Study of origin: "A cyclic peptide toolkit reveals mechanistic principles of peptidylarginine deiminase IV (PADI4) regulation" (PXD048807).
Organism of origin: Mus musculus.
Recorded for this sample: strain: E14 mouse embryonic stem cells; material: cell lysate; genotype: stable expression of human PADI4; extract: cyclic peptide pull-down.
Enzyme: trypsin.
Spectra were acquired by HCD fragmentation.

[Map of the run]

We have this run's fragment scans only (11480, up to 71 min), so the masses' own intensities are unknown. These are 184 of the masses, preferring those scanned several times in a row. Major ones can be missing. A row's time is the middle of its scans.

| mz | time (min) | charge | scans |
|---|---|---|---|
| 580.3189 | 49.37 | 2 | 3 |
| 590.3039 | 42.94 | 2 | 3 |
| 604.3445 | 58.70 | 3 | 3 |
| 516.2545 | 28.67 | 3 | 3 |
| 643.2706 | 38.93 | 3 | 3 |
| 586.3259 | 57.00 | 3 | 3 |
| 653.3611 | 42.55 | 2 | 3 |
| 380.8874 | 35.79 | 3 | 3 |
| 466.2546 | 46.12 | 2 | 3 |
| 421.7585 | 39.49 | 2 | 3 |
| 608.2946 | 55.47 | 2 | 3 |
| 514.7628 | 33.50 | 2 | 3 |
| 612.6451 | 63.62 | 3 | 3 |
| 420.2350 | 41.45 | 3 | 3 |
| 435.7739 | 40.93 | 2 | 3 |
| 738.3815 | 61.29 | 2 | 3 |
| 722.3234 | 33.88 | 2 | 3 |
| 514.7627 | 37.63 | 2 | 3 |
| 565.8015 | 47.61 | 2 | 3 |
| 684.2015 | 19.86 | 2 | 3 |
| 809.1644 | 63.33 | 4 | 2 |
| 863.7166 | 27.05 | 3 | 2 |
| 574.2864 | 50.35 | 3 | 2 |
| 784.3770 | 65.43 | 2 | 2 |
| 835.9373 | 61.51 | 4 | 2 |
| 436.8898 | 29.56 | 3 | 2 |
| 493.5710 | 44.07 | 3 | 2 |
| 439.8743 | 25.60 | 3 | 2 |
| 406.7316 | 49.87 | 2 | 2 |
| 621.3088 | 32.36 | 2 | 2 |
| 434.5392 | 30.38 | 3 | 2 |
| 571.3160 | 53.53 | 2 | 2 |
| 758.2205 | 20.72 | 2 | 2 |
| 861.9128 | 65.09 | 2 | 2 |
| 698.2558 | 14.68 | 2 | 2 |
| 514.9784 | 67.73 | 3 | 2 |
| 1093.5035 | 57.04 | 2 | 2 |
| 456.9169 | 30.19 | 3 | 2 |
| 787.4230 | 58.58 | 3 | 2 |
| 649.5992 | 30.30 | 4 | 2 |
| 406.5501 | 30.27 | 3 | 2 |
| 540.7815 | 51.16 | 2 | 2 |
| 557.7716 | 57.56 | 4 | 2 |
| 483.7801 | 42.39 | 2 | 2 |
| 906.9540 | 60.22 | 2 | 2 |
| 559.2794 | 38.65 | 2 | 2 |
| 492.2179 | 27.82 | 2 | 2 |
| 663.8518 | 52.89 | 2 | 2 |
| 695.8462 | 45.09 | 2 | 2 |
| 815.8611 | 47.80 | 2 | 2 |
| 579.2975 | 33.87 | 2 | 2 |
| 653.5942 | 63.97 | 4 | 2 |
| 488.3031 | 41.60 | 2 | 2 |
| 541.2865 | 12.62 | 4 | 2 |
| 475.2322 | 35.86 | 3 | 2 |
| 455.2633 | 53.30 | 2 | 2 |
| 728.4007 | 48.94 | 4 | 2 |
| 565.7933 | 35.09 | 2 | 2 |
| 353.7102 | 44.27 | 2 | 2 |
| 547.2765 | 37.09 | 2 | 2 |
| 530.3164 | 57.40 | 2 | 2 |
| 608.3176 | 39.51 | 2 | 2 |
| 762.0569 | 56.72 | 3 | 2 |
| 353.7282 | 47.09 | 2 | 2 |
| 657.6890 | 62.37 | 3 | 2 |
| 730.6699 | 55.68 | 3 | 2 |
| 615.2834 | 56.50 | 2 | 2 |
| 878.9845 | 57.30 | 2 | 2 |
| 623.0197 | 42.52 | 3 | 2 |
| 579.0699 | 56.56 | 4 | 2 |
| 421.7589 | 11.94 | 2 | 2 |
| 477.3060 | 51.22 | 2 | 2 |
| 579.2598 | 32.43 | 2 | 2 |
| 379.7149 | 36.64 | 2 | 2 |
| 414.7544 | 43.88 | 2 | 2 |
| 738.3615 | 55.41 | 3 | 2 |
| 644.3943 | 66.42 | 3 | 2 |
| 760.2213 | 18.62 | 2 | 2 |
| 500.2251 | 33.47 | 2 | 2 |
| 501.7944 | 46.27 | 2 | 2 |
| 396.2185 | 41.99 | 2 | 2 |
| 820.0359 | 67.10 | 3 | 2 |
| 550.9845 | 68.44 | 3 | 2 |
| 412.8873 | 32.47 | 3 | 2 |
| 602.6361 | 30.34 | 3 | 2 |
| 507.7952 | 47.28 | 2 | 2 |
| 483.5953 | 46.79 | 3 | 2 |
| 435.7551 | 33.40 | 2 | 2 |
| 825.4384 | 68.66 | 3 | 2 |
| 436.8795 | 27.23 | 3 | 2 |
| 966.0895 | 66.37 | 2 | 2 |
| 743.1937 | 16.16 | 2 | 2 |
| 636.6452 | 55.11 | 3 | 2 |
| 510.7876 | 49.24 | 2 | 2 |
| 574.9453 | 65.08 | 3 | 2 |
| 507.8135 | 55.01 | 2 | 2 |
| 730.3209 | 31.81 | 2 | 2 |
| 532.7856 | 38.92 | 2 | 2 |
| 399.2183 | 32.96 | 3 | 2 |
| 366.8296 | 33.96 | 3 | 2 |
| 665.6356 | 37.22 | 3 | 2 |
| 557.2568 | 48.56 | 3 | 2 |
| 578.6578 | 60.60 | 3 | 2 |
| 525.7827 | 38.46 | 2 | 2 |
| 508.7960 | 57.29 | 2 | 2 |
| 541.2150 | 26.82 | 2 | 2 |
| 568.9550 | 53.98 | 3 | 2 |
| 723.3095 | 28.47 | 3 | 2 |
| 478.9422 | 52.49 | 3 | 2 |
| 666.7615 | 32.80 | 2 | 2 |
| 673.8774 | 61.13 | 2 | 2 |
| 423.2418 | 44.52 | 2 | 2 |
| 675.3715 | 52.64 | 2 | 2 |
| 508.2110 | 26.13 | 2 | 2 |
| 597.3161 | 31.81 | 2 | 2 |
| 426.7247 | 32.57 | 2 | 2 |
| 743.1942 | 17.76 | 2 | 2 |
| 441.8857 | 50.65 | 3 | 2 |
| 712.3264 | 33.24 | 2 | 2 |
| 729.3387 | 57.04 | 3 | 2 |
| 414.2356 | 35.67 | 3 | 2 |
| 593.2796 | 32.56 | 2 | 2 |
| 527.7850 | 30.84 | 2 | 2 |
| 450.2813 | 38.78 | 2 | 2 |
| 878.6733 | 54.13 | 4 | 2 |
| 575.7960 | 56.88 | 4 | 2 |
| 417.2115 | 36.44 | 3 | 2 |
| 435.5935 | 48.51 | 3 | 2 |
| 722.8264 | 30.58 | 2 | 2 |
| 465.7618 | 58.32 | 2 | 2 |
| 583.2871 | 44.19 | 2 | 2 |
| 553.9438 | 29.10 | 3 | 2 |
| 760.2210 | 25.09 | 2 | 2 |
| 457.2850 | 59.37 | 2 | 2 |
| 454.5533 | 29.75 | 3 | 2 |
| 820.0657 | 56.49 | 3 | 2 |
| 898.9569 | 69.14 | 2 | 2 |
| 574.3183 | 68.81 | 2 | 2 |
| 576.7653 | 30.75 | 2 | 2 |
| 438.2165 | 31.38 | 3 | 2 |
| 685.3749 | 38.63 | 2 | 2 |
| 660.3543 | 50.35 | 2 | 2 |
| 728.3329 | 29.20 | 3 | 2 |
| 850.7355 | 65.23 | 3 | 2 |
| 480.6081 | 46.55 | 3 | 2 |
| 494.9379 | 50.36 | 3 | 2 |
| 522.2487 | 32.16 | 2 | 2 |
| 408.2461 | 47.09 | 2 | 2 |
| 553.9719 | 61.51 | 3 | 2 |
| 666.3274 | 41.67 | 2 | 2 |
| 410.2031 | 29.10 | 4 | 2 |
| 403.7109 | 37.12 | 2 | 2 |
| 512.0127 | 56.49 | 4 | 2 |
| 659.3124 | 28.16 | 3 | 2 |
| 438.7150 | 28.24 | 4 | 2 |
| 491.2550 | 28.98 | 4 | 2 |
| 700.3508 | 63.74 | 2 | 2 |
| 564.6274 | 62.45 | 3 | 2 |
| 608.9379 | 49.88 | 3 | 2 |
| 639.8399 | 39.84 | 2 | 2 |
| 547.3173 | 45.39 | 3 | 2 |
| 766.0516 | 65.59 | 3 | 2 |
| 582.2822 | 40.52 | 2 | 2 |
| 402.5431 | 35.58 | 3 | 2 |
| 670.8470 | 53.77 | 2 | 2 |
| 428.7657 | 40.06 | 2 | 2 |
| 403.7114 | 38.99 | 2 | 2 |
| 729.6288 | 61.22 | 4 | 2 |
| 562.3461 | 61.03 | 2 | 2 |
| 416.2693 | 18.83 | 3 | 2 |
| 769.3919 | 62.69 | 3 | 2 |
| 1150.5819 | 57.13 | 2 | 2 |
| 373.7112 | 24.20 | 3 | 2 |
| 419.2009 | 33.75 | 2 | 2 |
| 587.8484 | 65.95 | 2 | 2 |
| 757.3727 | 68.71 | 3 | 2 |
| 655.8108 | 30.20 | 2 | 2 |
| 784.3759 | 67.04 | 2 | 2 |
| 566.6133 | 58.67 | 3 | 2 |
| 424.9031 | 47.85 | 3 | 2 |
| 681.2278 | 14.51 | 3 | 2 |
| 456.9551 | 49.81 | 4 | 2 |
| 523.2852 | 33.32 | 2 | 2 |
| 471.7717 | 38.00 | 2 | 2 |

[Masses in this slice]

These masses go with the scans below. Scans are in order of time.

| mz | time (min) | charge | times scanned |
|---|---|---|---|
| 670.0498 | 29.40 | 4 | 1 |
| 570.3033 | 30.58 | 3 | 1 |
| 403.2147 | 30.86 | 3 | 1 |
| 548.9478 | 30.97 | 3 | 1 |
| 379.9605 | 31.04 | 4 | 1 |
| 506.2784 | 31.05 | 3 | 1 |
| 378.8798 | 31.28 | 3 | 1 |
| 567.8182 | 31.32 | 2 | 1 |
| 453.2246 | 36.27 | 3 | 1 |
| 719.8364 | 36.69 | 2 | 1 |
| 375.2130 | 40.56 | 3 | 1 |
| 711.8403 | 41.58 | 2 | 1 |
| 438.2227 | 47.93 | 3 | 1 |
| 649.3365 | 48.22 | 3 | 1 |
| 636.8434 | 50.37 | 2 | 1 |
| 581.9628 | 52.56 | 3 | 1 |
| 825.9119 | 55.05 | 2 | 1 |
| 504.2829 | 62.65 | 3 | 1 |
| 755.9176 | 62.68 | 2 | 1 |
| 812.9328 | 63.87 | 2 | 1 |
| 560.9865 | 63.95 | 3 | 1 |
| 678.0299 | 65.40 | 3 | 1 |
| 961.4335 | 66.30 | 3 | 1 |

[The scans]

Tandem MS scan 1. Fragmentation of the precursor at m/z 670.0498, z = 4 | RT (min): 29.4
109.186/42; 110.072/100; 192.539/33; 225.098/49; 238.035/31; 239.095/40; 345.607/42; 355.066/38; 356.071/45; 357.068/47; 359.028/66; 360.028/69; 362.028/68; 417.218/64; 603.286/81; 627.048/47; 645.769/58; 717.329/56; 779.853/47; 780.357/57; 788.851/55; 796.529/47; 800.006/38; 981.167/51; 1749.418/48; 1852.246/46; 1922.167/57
Ranked matches:
* HSENDSVPSQHATVSPGTENGEQNR	tentative, 60%
* something unlisted	tentative, 40%
Marked peaks: immonium H (110.07); b2 (225.10); y3 (417.22); y5 (603.29); y6 (717.33); b15-H2O++ (779.85); b15-H2O++ M+1 (780.36); b15++ (788.85)

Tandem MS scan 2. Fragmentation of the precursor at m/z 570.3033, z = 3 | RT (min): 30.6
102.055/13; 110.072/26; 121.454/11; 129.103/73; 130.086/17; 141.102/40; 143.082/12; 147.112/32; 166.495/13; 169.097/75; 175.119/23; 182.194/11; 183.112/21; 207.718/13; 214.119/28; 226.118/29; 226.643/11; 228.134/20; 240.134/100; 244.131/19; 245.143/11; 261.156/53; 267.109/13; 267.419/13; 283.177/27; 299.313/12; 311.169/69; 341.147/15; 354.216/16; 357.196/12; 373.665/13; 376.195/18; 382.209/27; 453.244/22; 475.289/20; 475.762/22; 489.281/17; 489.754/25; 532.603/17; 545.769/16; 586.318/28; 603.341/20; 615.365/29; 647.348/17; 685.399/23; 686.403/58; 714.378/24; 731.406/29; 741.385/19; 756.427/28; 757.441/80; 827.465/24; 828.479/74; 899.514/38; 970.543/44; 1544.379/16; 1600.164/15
Ranked matches:
* INHEKNELQQTINK	fairly confident, 90%
Marked peaks: immonium E (102.06); immonium H (110.07); y1-H2O (129.10); y1-NH3 (130.09); y1 (147.11); b2 (228.13); y2-NH3 (244.13); y2 (261.16); y6-H2O++ (357.20); y4 (475.29); b8++ (489.75); y5-NH3 (586.32); y5 (603.34); y6-NH3 (714.38); y6 (731.41); y12++ (741.39); y7-NH3 (827.47)

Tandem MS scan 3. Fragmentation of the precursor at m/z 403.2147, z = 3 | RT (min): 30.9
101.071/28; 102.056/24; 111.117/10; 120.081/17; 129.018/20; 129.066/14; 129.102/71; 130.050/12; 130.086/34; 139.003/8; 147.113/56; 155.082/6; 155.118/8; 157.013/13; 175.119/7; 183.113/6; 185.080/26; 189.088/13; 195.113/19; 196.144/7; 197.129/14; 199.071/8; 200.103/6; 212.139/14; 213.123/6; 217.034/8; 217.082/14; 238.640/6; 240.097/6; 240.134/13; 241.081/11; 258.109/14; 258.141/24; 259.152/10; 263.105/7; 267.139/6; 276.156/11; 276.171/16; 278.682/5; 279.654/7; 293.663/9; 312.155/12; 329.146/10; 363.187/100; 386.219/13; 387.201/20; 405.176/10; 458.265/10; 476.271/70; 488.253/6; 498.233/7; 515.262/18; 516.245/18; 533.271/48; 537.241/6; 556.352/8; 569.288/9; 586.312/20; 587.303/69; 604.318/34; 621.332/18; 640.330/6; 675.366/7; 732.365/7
Ranked matches:
* KFQEAQLSEK	confident, 99%
Marked peaks: immonium Q (101.07); immonium E (102.06); immonium F (120.08); y1-H2O (129.10); y1-NH3 (130.09); y1 (147.11); int SE-CO (189.09); int SE-H2O (199.07); int AQ (200.10); int SE (217.08); y4++ (238.64); int QE-H2O (240.10); int QE (258.11); y2-H2O (258.14); b4++ (267.14); y2 (276.16); b2 (276.17); y5-H2O++ (293.66); int QEA (329.15); y3 (363.19); b3-H2O (386.22); b3-NH3 (387.20); int FQE (405.18); y4-H2O (458.27); y4 (476.27); b4-H2O (515.26); b4-NH3 (516.25); b4 (533.27); y5-H2O (586.31); y5-NH3 (587.30); precursor++ (604.32); y6 (675.37); b6 (732.37)

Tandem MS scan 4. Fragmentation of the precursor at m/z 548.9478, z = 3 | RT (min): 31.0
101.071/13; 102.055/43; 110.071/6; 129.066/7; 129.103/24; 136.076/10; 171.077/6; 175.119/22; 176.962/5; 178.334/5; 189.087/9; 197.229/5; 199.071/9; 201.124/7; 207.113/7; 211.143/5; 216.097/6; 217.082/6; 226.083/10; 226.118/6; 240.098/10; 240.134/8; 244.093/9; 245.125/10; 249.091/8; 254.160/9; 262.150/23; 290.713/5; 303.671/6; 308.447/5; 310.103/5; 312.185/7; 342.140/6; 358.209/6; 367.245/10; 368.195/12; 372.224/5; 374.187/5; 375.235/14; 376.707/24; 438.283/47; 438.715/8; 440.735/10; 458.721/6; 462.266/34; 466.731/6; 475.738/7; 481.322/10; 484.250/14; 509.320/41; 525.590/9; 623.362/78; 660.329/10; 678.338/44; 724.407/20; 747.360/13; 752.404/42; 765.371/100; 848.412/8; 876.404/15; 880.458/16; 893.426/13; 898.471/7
Ranked matches:
* RPLAANEQSESSLSR	confident, 99%
Marked peaks: immonium Q (101.07); immonium E (102.06); y1 (175.12); int SE-CO (189.09); int SE-H2O (199.07); int SL (201.12); int PL (211.14); int QS (216.10); int SE (217.08); int NE-H2O (226.08); int NE (244.09); y2-NH3 (245.13); b2 (254.16); y2 (262.15); b6-NH3++ (303.67); b6++ (312.19); y3-NH3 (358.21); b3 (367.25); b7-NH3++ (368.20); y7-H2O++ (374.19); y3 (375.24); b7++ (376.71); b4 (438.28); b8++ (440.74); y4 (462.27); b9-NH3++ (475.74); a5 (481.32); b9++ (484.25); b5 (509.32); b6 (623.36); y6-H2O (660.33); y6 (678.34); a7 (724.41); y7-H2O (747.36); b7 (752.40); y7 (765.37); y8-NH3 (876.40); b8 (880.46); y8 (893.43)

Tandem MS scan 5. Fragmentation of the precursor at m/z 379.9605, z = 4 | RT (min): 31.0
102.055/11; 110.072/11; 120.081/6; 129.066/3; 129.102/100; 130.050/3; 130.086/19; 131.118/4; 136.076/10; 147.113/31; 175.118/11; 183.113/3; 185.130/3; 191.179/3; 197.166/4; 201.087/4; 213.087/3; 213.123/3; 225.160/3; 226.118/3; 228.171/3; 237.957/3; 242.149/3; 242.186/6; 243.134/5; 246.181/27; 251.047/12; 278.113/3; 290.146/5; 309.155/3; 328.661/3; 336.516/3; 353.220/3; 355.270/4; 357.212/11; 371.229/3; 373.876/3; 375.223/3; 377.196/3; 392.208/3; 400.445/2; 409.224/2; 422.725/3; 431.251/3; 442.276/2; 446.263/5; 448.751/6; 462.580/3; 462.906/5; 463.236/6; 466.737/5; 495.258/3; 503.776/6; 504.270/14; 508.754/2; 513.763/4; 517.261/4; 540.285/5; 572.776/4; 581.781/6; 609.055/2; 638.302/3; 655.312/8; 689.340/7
Ranked matches:
* LKIETDKENAEVK	confident, 99%
Marked peaks: immonium E (102.06); y1-H2O (129.10); y1-NH3 (130.09); y1 (147.11); b2-NH3 (225.16); y2-H2O (228.17); b2 (242.19); y2 (246.18); int KIE-H2O (353.22); b3 (355.27); y3-H2O (357.21); int KIE (371.23); y3 (375.22); y7++ (409.22); y4 (446.26); y8++ (466.74); y9++ (517.26); y10-H2O++ (572.78); y10++ (581.78); y6 (689.34)

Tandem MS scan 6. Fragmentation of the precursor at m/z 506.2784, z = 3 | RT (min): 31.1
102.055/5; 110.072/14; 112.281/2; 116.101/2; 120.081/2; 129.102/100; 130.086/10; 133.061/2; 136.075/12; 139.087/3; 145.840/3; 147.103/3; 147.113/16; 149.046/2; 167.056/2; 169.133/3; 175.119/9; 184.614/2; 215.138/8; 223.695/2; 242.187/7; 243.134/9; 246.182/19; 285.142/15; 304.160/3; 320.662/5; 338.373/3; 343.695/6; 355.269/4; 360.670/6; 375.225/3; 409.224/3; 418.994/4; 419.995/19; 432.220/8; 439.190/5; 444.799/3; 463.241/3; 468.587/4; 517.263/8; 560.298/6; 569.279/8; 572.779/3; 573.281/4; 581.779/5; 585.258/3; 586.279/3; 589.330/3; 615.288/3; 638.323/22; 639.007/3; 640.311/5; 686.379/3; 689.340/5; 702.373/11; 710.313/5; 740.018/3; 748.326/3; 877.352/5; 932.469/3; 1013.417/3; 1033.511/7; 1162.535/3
Same neutral mass as scan 5, in a different charge state and at about the same time. Recurring here: that scan's b3, y1, y2, y3, y6, y7++, y9++ and y10++.
Ranked matches:
* LKIETDKENAEVK	confident, 99%
Marked peaks: immonium E (102.06); y1-H2O (129.10); y1-NH3 (130.09); y1 (147.11); b3-H2O++ (169.13); b2 (242.19); y2 (246.18); b3 (355.27); y3 (375.23); y7++ (409.22); y12+++ (468.59); y9++ (517.26); y5 (560.30); y10-H2O++ (572.78); y10-H2O++ M+1 (573.28); y10++ (581.78); y11++ (638.32); y6 (689.34); y12++ (702.37); y8 (932.47); y9 (1033.51)

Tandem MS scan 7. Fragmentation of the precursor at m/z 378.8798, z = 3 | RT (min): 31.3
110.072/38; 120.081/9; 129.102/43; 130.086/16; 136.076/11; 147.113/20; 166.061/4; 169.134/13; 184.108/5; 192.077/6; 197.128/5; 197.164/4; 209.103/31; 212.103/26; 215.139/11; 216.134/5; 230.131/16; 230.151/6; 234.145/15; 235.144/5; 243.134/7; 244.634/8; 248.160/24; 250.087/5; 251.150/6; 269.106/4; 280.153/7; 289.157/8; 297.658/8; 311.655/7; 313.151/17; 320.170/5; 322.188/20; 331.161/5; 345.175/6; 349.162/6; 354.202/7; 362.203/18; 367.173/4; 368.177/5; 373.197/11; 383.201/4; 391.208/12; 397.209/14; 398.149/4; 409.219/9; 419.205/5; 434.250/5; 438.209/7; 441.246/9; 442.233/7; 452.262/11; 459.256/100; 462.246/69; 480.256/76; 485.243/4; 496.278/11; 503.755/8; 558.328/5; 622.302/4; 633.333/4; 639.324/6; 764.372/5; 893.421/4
Ranked matches:
* AHLSAPVPNTK	confident, 99%
Marked peaks: immonium H (110.07); y1-H2O (129.10); y1-NH3 (130.09); y1 (147.11); int PV-CO (169.13); int PN-CO (184.11); int PV (197.13); b2 (209.10); int PN (212.10); y4++ (230.13); y2-H2O (230.15); y2 (248.16); int HL (251.15); b6-H2O++ (280.15); b6++ (289.16); int PNT (313.15); b3 (322.19); y3-NH3 (345.18); y3 (362.20); b4-H2O (391.21); b4 (409.22); y4-H2O (441.25); y4-NH3 (442.23); a5 (452.26); y4 (459.26); b5-H2O (462.25); b5 (480.26); y5 (558.33)

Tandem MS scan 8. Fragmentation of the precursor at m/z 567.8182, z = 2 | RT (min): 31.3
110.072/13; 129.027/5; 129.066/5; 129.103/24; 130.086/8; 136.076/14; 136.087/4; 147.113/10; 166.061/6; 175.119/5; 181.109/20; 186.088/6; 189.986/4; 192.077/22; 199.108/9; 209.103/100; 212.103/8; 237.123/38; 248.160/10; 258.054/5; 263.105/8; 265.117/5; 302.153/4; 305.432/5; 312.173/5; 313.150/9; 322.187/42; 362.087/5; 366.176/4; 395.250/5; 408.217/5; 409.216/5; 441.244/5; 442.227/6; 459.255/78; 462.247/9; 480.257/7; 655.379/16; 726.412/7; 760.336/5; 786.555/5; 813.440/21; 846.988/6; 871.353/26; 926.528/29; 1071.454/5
The same neutral mass as scan 7, in a different charge state and at about the same time. Shared peaks include scan 7's b2, b3, b4, b5, y1, y2 and y4.
Ranked matches:
* AHLSAPVPNTK	confident, 99%
Marked peaks: immonium H (110.07); y1-H2O (129.10); y1-NH3 (130.09); y1 (147.11); a2 (181.11); b2 (209.10); int PN (212.10); y2 (248.16); int PNT (313.15); b3 (322.19); b4 (409.22); y4-H2O (441.24); y4-NH3 (442.23); y4 (459.26); b5-H2O (462.25); b5 (480.26); y6 (655.38); y7 (726.41); y8 (813.44); y9 (926.53)

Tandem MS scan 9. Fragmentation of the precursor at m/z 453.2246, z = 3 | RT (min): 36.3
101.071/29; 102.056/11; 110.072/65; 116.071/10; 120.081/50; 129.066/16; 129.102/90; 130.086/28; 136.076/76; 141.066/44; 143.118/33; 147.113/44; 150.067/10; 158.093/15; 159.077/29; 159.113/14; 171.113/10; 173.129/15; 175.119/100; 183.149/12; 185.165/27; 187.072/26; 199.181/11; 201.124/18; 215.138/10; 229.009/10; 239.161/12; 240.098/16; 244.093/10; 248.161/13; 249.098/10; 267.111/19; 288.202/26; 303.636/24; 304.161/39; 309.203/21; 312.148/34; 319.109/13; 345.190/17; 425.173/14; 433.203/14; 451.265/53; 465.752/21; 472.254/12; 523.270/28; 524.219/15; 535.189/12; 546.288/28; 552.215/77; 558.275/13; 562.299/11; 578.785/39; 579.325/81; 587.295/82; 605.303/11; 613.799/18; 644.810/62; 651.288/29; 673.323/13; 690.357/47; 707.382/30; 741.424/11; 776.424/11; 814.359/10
Ranked matches:
* GNHDGAVQQYIR	confident, 99%
Marked peaks: immonium Q (101.07); immonium H (110.07); immonium Y (136.08); y1-NH3 (158.09); y1 (175.12); int DGA (244.09); y2 (288.20); y3 (451.27); a6 (524.22); b6-NH3 (535.19); b6 (552.22); y4-NH3 (562.30); y4 (579.33); b7 (651.29); y5-NH3 (690.36); y5 (707.38)

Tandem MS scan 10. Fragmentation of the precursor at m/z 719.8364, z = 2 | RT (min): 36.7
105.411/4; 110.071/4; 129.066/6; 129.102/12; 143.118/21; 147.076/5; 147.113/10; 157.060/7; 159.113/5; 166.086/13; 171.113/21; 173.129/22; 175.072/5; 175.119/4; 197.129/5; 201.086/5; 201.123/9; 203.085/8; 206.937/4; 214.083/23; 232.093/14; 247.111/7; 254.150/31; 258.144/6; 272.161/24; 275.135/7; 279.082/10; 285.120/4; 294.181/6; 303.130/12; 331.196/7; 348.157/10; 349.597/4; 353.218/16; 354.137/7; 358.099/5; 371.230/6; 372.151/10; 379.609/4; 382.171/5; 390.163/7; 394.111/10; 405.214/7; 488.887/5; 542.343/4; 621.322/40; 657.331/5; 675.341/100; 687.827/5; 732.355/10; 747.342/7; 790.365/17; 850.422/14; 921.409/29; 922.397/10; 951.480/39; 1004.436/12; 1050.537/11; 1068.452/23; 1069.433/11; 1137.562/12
Ranked matches:
* AVTVM[Oxidation]MDPSSTQR	confident, 98%
Marked peaks: a2 (143.12); b2 (171.11); y1 (175.12); b3-H2O (254.15); b3 (272.16); int TVM[Oxidation] (348.16); b4-H2O (353.22); b4 (371.23); int M[Oxidation]MD (394.11); y6-H2O (657.33); y6 (675.34); y7 (790.37); y8 (921.41); y9 (1068.45)
Likely interfering peptide: SSGASVTTQPTEFK (2+), giving y1 (147.11); b2 (175.07); b3 (232.09); y2 (294.18); b4 (303.13); b5 (390.16); y5 (621.32); y8 (951.48)

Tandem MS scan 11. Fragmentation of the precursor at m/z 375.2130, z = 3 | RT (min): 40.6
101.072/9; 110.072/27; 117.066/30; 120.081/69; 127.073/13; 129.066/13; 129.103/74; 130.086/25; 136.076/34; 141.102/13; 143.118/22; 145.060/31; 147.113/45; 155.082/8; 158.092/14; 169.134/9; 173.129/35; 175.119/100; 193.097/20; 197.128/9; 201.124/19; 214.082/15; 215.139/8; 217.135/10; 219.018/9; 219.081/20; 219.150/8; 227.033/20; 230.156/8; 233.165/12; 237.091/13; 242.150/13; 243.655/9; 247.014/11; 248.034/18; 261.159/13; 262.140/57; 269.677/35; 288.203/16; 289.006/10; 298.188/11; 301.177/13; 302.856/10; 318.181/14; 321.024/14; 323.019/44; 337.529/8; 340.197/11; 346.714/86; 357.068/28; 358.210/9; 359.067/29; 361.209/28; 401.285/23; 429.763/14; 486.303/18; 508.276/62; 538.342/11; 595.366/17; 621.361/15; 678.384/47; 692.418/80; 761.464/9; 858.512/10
Ranked matches:
* SGSSLPGHLLR	confident, 99%
Marked peaks: immonium H (110.07); a2 (117.07); b2 (145.06); y1-NH3 (158.09); y1 (175.12); b3-H2O (214.08); y4-NH3++ (261.16); y4++ (269.68); y2 (288.20); y5++ (298.19); y6++ (346.71); y3 (401.29); y4 (538.34); y5 (595.37); y6 (692.42)

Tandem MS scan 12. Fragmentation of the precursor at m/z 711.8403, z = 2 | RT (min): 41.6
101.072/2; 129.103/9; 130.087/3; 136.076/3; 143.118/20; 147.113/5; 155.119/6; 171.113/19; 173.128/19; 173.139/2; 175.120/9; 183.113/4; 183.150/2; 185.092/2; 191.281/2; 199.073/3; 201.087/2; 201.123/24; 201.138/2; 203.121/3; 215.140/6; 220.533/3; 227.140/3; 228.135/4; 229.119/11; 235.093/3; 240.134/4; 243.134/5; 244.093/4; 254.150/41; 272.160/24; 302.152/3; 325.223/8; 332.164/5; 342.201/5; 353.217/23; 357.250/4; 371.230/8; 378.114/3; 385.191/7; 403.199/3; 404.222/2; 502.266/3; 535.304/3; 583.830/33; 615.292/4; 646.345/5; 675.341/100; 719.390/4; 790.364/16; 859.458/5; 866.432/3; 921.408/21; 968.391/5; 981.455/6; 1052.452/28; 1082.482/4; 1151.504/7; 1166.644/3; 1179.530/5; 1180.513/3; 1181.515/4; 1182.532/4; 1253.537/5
Compared with scan 10, this peptide measures about 15.99 Da lighter. The peaks in common include scan 10's b2, b3, b4, y1, y6, y7 and y8. Shifted by that mass: scan 10's y9 to 1052.45.
Ranked matches:
* AVTVMMDPSSTQR	confident, 99%
Marked peaks: immonium Q (101.07); a2 (143.12); b2 (171.11); int VT-CO (173.13); y1 (175.12); int VT-H2O (183.11); int PS (185.09); int VT (201.12); b3-H2O (254.15); b3 (272.16); int TVM (332.16); b4-H2O (353.22); b4 (371.23); int MMD (378.11); y3 (404.22); b5 (502.27); b6-H2O (615.29); y6 (675.34); y7 (790.36); y8 (921.41); y9 (1052.45); y10 (1151.50)

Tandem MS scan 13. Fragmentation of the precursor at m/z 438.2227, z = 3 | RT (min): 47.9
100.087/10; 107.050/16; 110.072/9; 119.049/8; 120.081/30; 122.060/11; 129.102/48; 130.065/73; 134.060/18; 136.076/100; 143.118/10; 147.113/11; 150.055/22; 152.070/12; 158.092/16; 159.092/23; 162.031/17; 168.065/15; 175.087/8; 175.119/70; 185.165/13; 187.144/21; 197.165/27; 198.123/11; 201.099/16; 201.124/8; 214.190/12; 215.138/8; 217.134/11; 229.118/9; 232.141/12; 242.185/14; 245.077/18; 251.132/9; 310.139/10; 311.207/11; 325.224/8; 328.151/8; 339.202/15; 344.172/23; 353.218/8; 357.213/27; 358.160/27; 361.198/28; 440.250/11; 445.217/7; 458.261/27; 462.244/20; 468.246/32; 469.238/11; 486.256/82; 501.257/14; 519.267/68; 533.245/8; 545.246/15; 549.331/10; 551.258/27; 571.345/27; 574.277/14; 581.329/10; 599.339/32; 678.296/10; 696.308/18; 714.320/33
Ranked matches: no confident match

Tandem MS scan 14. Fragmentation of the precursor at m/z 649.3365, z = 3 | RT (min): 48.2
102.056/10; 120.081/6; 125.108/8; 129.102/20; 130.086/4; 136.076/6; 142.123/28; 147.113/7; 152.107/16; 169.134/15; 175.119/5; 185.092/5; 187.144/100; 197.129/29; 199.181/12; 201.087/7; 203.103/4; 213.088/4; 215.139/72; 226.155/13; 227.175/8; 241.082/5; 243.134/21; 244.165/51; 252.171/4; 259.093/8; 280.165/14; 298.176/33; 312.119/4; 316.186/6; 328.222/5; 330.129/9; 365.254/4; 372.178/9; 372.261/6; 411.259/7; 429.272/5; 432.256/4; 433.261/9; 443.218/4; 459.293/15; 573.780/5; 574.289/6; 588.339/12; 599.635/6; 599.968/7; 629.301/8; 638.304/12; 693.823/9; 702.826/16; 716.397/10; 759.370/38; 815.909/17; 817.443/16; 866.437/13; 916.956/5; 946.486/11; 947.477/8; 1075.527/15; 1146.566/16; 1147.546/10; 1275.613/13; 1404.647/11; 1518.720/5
Ranked matches:
* LTTIIEEAEETQESKPK	confident, 99%
Marked peaks: immonium E (102.06); y1-H2O (129.10); y1-NH3 (130.09); y1 (147.11); int TT-H2O (185.09); a2 (187.14); b2-H2O (197.13); int II-CO (199.18); int EA (201.09); int TT (203.10); b2 (215.14); y2-H2O (226.16); int II (227.18); int EE-H2O (241.08); int IE (243.13); y2 (244.17); int EE (259.09); b3-H2O (298.18); int EEA-H2O (312.12); b3 (316.19); int TII (328.22); int EEA (330.13); int IEE (372.18); y3 (372.26); b4-H2O (411.26); b4 (429.27); y4 (459.29); y10++ (573.78); y5 (588.34); y11-H2O++ (629.30); y11++ (638.30); y12-H2O++ (693.82); y12++ (702.83); y6 (716.40); y13++ (759.37); y14++ (815.91); y7 (817.44); y15++ (866.44); y16++ (916.96); y8 (946.49); y9 (1075.53); y10 (1146.57); y11 (1275.61); y12 (1404.65)

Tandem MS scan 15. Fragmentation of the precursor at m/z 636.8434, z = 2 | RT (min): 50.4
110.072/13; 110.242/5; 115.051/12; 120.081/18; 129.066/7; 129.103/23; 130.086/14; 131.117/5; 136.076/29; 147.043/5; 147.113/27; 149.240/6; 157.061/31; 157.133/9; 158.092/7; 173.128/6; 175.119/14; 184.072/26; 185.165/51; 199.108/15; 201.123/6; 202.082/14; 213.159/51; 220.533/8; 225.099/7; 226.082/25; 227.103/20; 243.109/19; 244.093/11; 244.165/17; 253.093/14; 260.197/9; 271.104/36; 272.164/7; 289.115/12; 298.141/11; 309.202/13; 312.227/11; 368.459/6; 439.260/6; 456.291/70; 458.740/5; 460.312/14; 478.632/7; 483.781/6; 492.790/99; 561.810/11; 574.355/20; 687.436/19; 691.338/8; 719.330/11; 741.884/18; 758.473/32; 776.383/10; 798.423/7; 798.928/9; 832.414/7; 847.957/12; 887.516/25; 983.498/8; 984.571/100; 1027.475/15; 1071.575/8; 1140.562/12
Ranked matches:
* GGSSPEALNSLLK	confident, 99%
Marked peaks: b2 (115.05); y1-H2O (129.10); y1-NH3 (130.09); y1 (147.11); int SL-CO (173.13); b3-H2O (184.07); int PE-CO (199.11); int SL (201.12); b3 (202.08); int PE (227.10); y2 (260.20); b4-H2O (271.10); b4 (289.12); int PEA (298.14); y4 (460.31); y9-H2O++ (483.78); y9++ (492.79); y5 (574.36); y6 (687.44); y7 (758.47); y8 (887.52); y9 (984.57)

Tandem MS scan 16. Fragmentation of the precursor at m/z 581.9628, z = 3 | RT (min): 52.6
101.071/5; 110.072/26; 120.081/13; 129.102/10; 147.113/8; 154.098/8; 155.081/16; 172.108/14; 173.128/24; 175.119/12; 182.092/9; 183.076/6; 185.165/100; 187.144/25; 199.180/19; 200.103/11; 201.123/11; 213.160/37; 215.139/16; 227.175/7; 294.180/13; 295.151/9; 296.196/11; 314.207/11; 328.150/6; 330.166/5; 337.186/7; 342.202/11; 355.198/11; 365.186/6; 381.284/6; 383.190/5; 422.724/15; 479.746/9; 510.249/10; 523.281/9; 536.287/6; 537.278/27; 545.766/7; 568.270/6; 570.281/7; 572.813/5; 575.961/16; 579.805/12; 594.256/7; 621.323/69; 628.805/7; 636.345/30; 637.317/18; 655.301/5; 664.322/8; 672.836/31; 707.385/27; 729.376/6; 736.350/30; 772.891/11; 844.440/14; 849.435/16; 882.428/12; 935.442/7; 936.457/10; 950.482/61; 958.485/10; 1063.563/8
Ranked matches:
* QASLADSLNHAVGFASR	confident, 99%
Marked peaks: a1 (101.07); immonium H (110.07); immonium F (120.08); a2 (172.11); y1 (175.12); b2-H2O (182.09); b2-NH3 (183.08); b2 (200.10); b4-NH3 (383.19); y8++ (422.72); y9++ (479.75); b10-H2O++ (510.25); y10++ (536.29); y5 (537.28); b11-H2O++ (545.77); b6-H2O (568.27); precursor-H2O+++ (575.96); y11++ (579.81); y12-NH3++ (628.81); y6 (636.35); y12++ (637.32); b7-H2O (655.30); y13-NH3++ (664.32); y13++ (672.84); y7 (707.39); y14++ (729.38); y15++ (772.89); y8 (844.44); b9-H2O (882.43); y9 (958.49)

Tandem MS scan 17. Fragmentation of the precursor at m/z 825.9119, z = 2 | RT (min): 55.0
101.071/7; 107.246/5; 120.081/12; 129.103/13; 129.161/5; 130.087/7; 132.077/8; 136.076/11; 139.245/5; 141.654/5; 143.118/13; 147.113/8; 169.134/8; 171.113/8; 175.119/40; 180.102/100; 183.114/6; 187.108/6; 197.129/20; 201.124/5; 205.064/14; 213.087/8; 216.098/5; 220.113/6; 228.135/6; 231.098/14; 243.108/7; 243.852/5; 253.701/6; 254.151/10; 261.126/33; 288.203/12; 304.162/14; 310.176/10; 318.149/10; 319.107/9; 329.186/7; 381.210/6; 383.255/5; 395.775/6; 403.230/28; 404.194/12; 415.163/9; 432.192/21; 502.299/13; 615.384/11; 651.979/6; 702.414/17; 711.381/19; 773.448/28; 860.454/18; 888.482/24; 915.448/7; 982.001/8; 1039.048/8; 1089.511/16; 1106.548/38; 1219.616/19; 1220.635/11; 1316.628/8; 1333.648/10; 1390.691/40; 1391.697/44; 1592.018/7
Ranked matches:
* IM[Oxidation]GNIW[Dioxidation]DASLVVER	fairly confident, 90%
Marked peaks: y1 (175.12); int SL-H2O (183.11); b2-CH4SO (197.13); int SL (201.12); int M[Oxidation]G (205.06); int NI (228.14); b3-CH4SO (254.15); b2 (261.13); y2 (304.16); b3 (318.15); int M[Oxidation]GN (319.11); y3 (403.23); a4 (404.19); b4-NH3 (415.16); b4 (432.19); y4 (502.30); y5 (615.38); y6 (702.41); y7 (773.45); y8 (888.48); y9-NH3 (1089.51); y9 (1106.55); y10 (1219.62); y11-NH3 (1316.63); y12 (1390.69); y12 M+1 (1391.70)

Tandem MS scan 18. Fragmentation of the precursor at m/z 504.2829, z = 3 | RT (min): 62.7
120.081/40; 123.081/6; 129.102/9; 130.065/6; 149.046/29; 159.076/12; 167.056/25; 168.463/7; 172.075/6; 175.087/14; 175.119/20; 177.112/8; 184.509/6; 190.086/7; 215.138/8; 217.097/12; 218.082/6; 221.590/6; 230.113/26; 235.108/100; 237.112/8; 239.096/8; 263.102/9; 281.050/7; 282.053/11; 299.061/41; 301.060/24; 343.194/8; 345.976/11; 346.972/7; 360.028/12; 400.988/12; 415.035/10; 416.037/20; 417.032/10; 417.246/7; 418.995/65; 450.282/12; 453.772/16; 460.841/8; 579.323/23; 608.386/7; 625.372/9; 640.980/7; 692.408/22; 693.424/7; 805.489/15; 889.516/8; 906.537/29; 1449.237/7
Ranked matches:
* DFTGAITLLEFKR	fairly confident, 90%
Marked peaks: immonium F (120.08); y1 (175.12); int TGA (230.11); a2 (235.11); b2 (263.10); int TGAI (343.19); y3 (450.28); y7++ (453.77); y4 (579.32); y5 (692.41); y6 (805.49); y7-NH3 (889.52); y7 (906.54)

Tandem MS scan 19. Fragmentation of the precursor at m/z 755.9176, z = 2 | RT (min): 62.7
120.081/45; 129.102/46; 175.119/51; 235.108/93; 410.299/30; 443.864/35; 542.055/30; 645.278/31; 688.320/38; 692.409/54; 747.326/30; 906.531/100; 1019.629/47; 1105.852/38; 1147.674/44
Same neutral mass as scan 18, at another charge and at about the same time. Recurring here: that scan's y1, y5 and y7.
Ranked matches:
* DFTGAITLLEFKR	fairly confident, 90%
Marked peaks: immonium F (120.08); y1 (175.12); a2 (235.11); b7-H2O (688.32); y5 (692.41); y7 (906.53); y8 (1019.63); y10 (1147.67)

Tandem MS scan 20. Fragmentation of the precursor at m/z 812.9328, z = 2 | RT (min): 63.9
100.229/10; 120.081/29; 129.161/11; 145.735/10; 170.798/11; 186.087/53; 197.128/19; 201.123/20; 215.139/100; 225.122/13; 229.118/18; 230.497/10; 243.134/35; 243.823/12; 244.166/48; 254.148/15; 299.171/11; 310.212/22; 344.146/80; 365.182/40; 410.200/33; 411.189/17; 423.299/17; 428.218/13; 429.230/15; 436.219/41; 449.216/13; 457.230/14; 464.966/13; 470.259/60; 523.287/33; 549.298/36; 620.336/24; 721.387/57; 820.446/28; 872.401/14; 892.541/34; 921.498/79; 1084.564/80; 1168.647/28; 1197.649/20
Ranked matches:
* EIANLYTVTALAW[Dioxidation]K	fairly confident, 90%
Marked peaks: int AN (186.09); int TV (201.12); a2 (215.14); b2-H2O (225.12); b2 (243.13); int IAN (299.17); y2 (365.18); b4-H2O (410.20); b4-NH3 (411.19); b4 (428.22); y3 (436.22); b5-H2O (523.29); y4 (549.30); y5 (620.34); y6 (721.39); y7 (820.45); y8 (921.50); y9 (1084.56); y10 (1197.65)

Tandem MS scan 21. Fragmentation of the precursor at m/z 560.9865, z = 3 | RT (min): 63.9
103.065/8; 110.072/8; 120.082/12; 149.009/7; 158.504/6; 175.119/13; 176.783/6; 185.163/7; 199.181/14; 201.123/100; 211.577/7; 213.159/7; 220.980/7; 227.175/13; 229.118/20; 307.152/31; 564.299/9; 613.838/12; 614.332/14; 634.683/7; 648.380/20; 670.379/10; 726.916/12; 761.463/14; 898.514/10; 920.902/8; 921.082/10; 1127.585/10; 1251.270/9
Ranked matches:
* DILLVNDHLLNFVR	confident, 99%
Marked peaks: immonium H (110.07); immonium F (120.08); y1 (175.12); int LV-CO (185.16); int IL-CO (199.18); a2 (201.12); int LV (213.16); int IL (227.18); b2 (229.12); y9++ (564.30); y10++ (613.84); y5 (648.38); y11++ (670.38); y12++ (726.92); y6 (761.46); y7 (898.51); y9 (1127.59)

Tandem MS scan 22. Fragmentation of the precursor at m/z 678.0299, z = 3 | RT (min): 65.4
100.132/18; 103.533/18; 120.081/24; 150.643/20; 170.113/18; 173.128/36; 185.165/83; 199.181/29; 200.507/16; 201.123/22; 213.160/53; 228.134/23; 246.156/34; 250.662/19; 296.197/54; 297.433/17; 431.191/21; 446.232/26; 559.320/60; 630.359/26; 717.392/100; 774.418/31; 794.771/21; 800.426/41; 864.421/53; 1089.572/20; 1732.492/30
Ranked matches:
* VLTVTAVQENLM[Oxidation]SALAEAR	fairly confident, 90%
Marked peaks: int TV-CO (173.13); a2 (185.17); int TV (201.12); b2 (213.16); int VQ (228.13); y2 (246.16); b3-H2O (296.20); y4 (446.23); y5 (559.32); y6 (630.36); y7 (717.39); y8-CH4SO (800.43); y8 (864.42)

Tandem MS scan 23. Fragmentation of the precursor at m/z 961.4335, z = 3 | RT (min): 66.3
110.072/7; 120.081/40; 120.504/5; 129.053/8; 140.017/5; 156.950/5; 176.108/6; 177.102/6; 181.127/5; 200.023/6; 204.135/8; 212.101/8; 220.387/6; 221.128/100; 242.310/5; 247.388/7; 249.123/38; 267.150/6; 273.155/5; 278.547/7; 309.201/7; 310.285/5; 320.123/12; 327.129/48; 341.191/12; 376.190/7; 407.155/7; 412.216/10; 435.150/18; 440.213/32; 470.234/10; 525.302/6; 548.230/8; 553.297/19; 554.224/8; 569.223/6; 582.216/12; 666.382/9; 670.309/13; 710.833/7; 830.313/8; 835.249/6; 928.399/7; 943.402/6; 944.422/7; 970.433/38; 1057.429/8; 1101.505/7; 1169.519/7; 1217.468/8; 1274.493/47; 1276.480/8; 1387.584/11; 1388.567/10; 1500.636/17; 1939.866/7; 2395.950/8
Ranked matches:
* TFFGDDFIPNDILIGC[Carbamidomethyl]EEEAEEHGK	confident, 99%
Marked peaks: immonium H (110.07); immonium F (120.08); y2 (204.14); int PN (212.10); a2 (221.13); b2 (249.12); int FGD (320.12); int PND (327.13); y3 (341.19); int FGDD (435.15); int IPND (440.21); y4 (470.23); int PNDIL (553.30); int PNDILI (666.38); y6 (670.31); y8 (928.40); b8 (943.40); y17++ (970.43); y9 (1057.43); y10 (1217.47); y11 (1274.49); y12 (1387.58); y13 (1500.64); y17 (1939.87)

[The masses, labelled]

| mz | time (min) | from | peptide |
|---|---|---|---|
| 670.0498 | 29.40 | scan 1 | HSENDSVPSQHATVSPGTENGEQNR (uncertain) |
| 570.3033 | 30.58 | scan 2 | INHEKNELQQTINK |
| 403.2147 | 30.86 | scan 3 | KFQEAQLSEK |
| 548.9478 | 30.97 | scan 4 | RPLAANEQSESSLSR |
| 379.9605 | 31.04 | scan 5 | LKIETDKENAEVK |
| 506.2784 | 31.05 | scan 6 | LKIETDKENAEVK |
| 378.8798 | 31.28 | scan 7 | AHLSAPVPNTK |
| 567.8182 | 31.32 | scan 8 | AHLSAPVPNTK |
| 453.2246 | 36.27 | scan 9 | GNHDGAVQQYIR |
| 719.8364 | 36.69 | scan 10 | AVTVM[Oxidation]MDPSSTQR |
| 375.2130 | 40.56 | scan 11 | SGSSLPGHLLR |
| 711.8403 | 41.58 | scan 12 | AVTVMMDPSSTQR |
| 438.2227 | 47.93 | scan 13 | not assigned |
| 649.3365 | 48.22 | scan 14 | LTTIIEEAEETQESKPK |
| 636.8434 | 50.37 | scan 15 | GGSSPEALNSLLK |
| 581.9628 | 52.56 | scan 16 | QASLADSLNHAVGFASR |
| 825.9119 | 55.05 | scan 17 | IM[Oxidation]GNIW[Dioxidation]DASLVVER |
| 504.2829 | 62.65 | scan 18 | DFTGAITLLEFKR |
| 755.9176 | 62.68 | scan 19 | DFTGAITLLEFKR |
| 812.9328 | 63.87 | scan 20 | EIANLYTVTALAW[Dioxidation]K |
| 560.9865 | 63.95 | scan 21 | DILLVNDHLLNFVR |
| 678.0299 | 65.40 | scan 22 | VLTVTAVQENLM[Oxidation]SALAEAR |
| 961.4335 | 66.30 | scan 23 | TFFGDDFIPNDILIGC[Carbamidomethyl]EEEAEEHGK |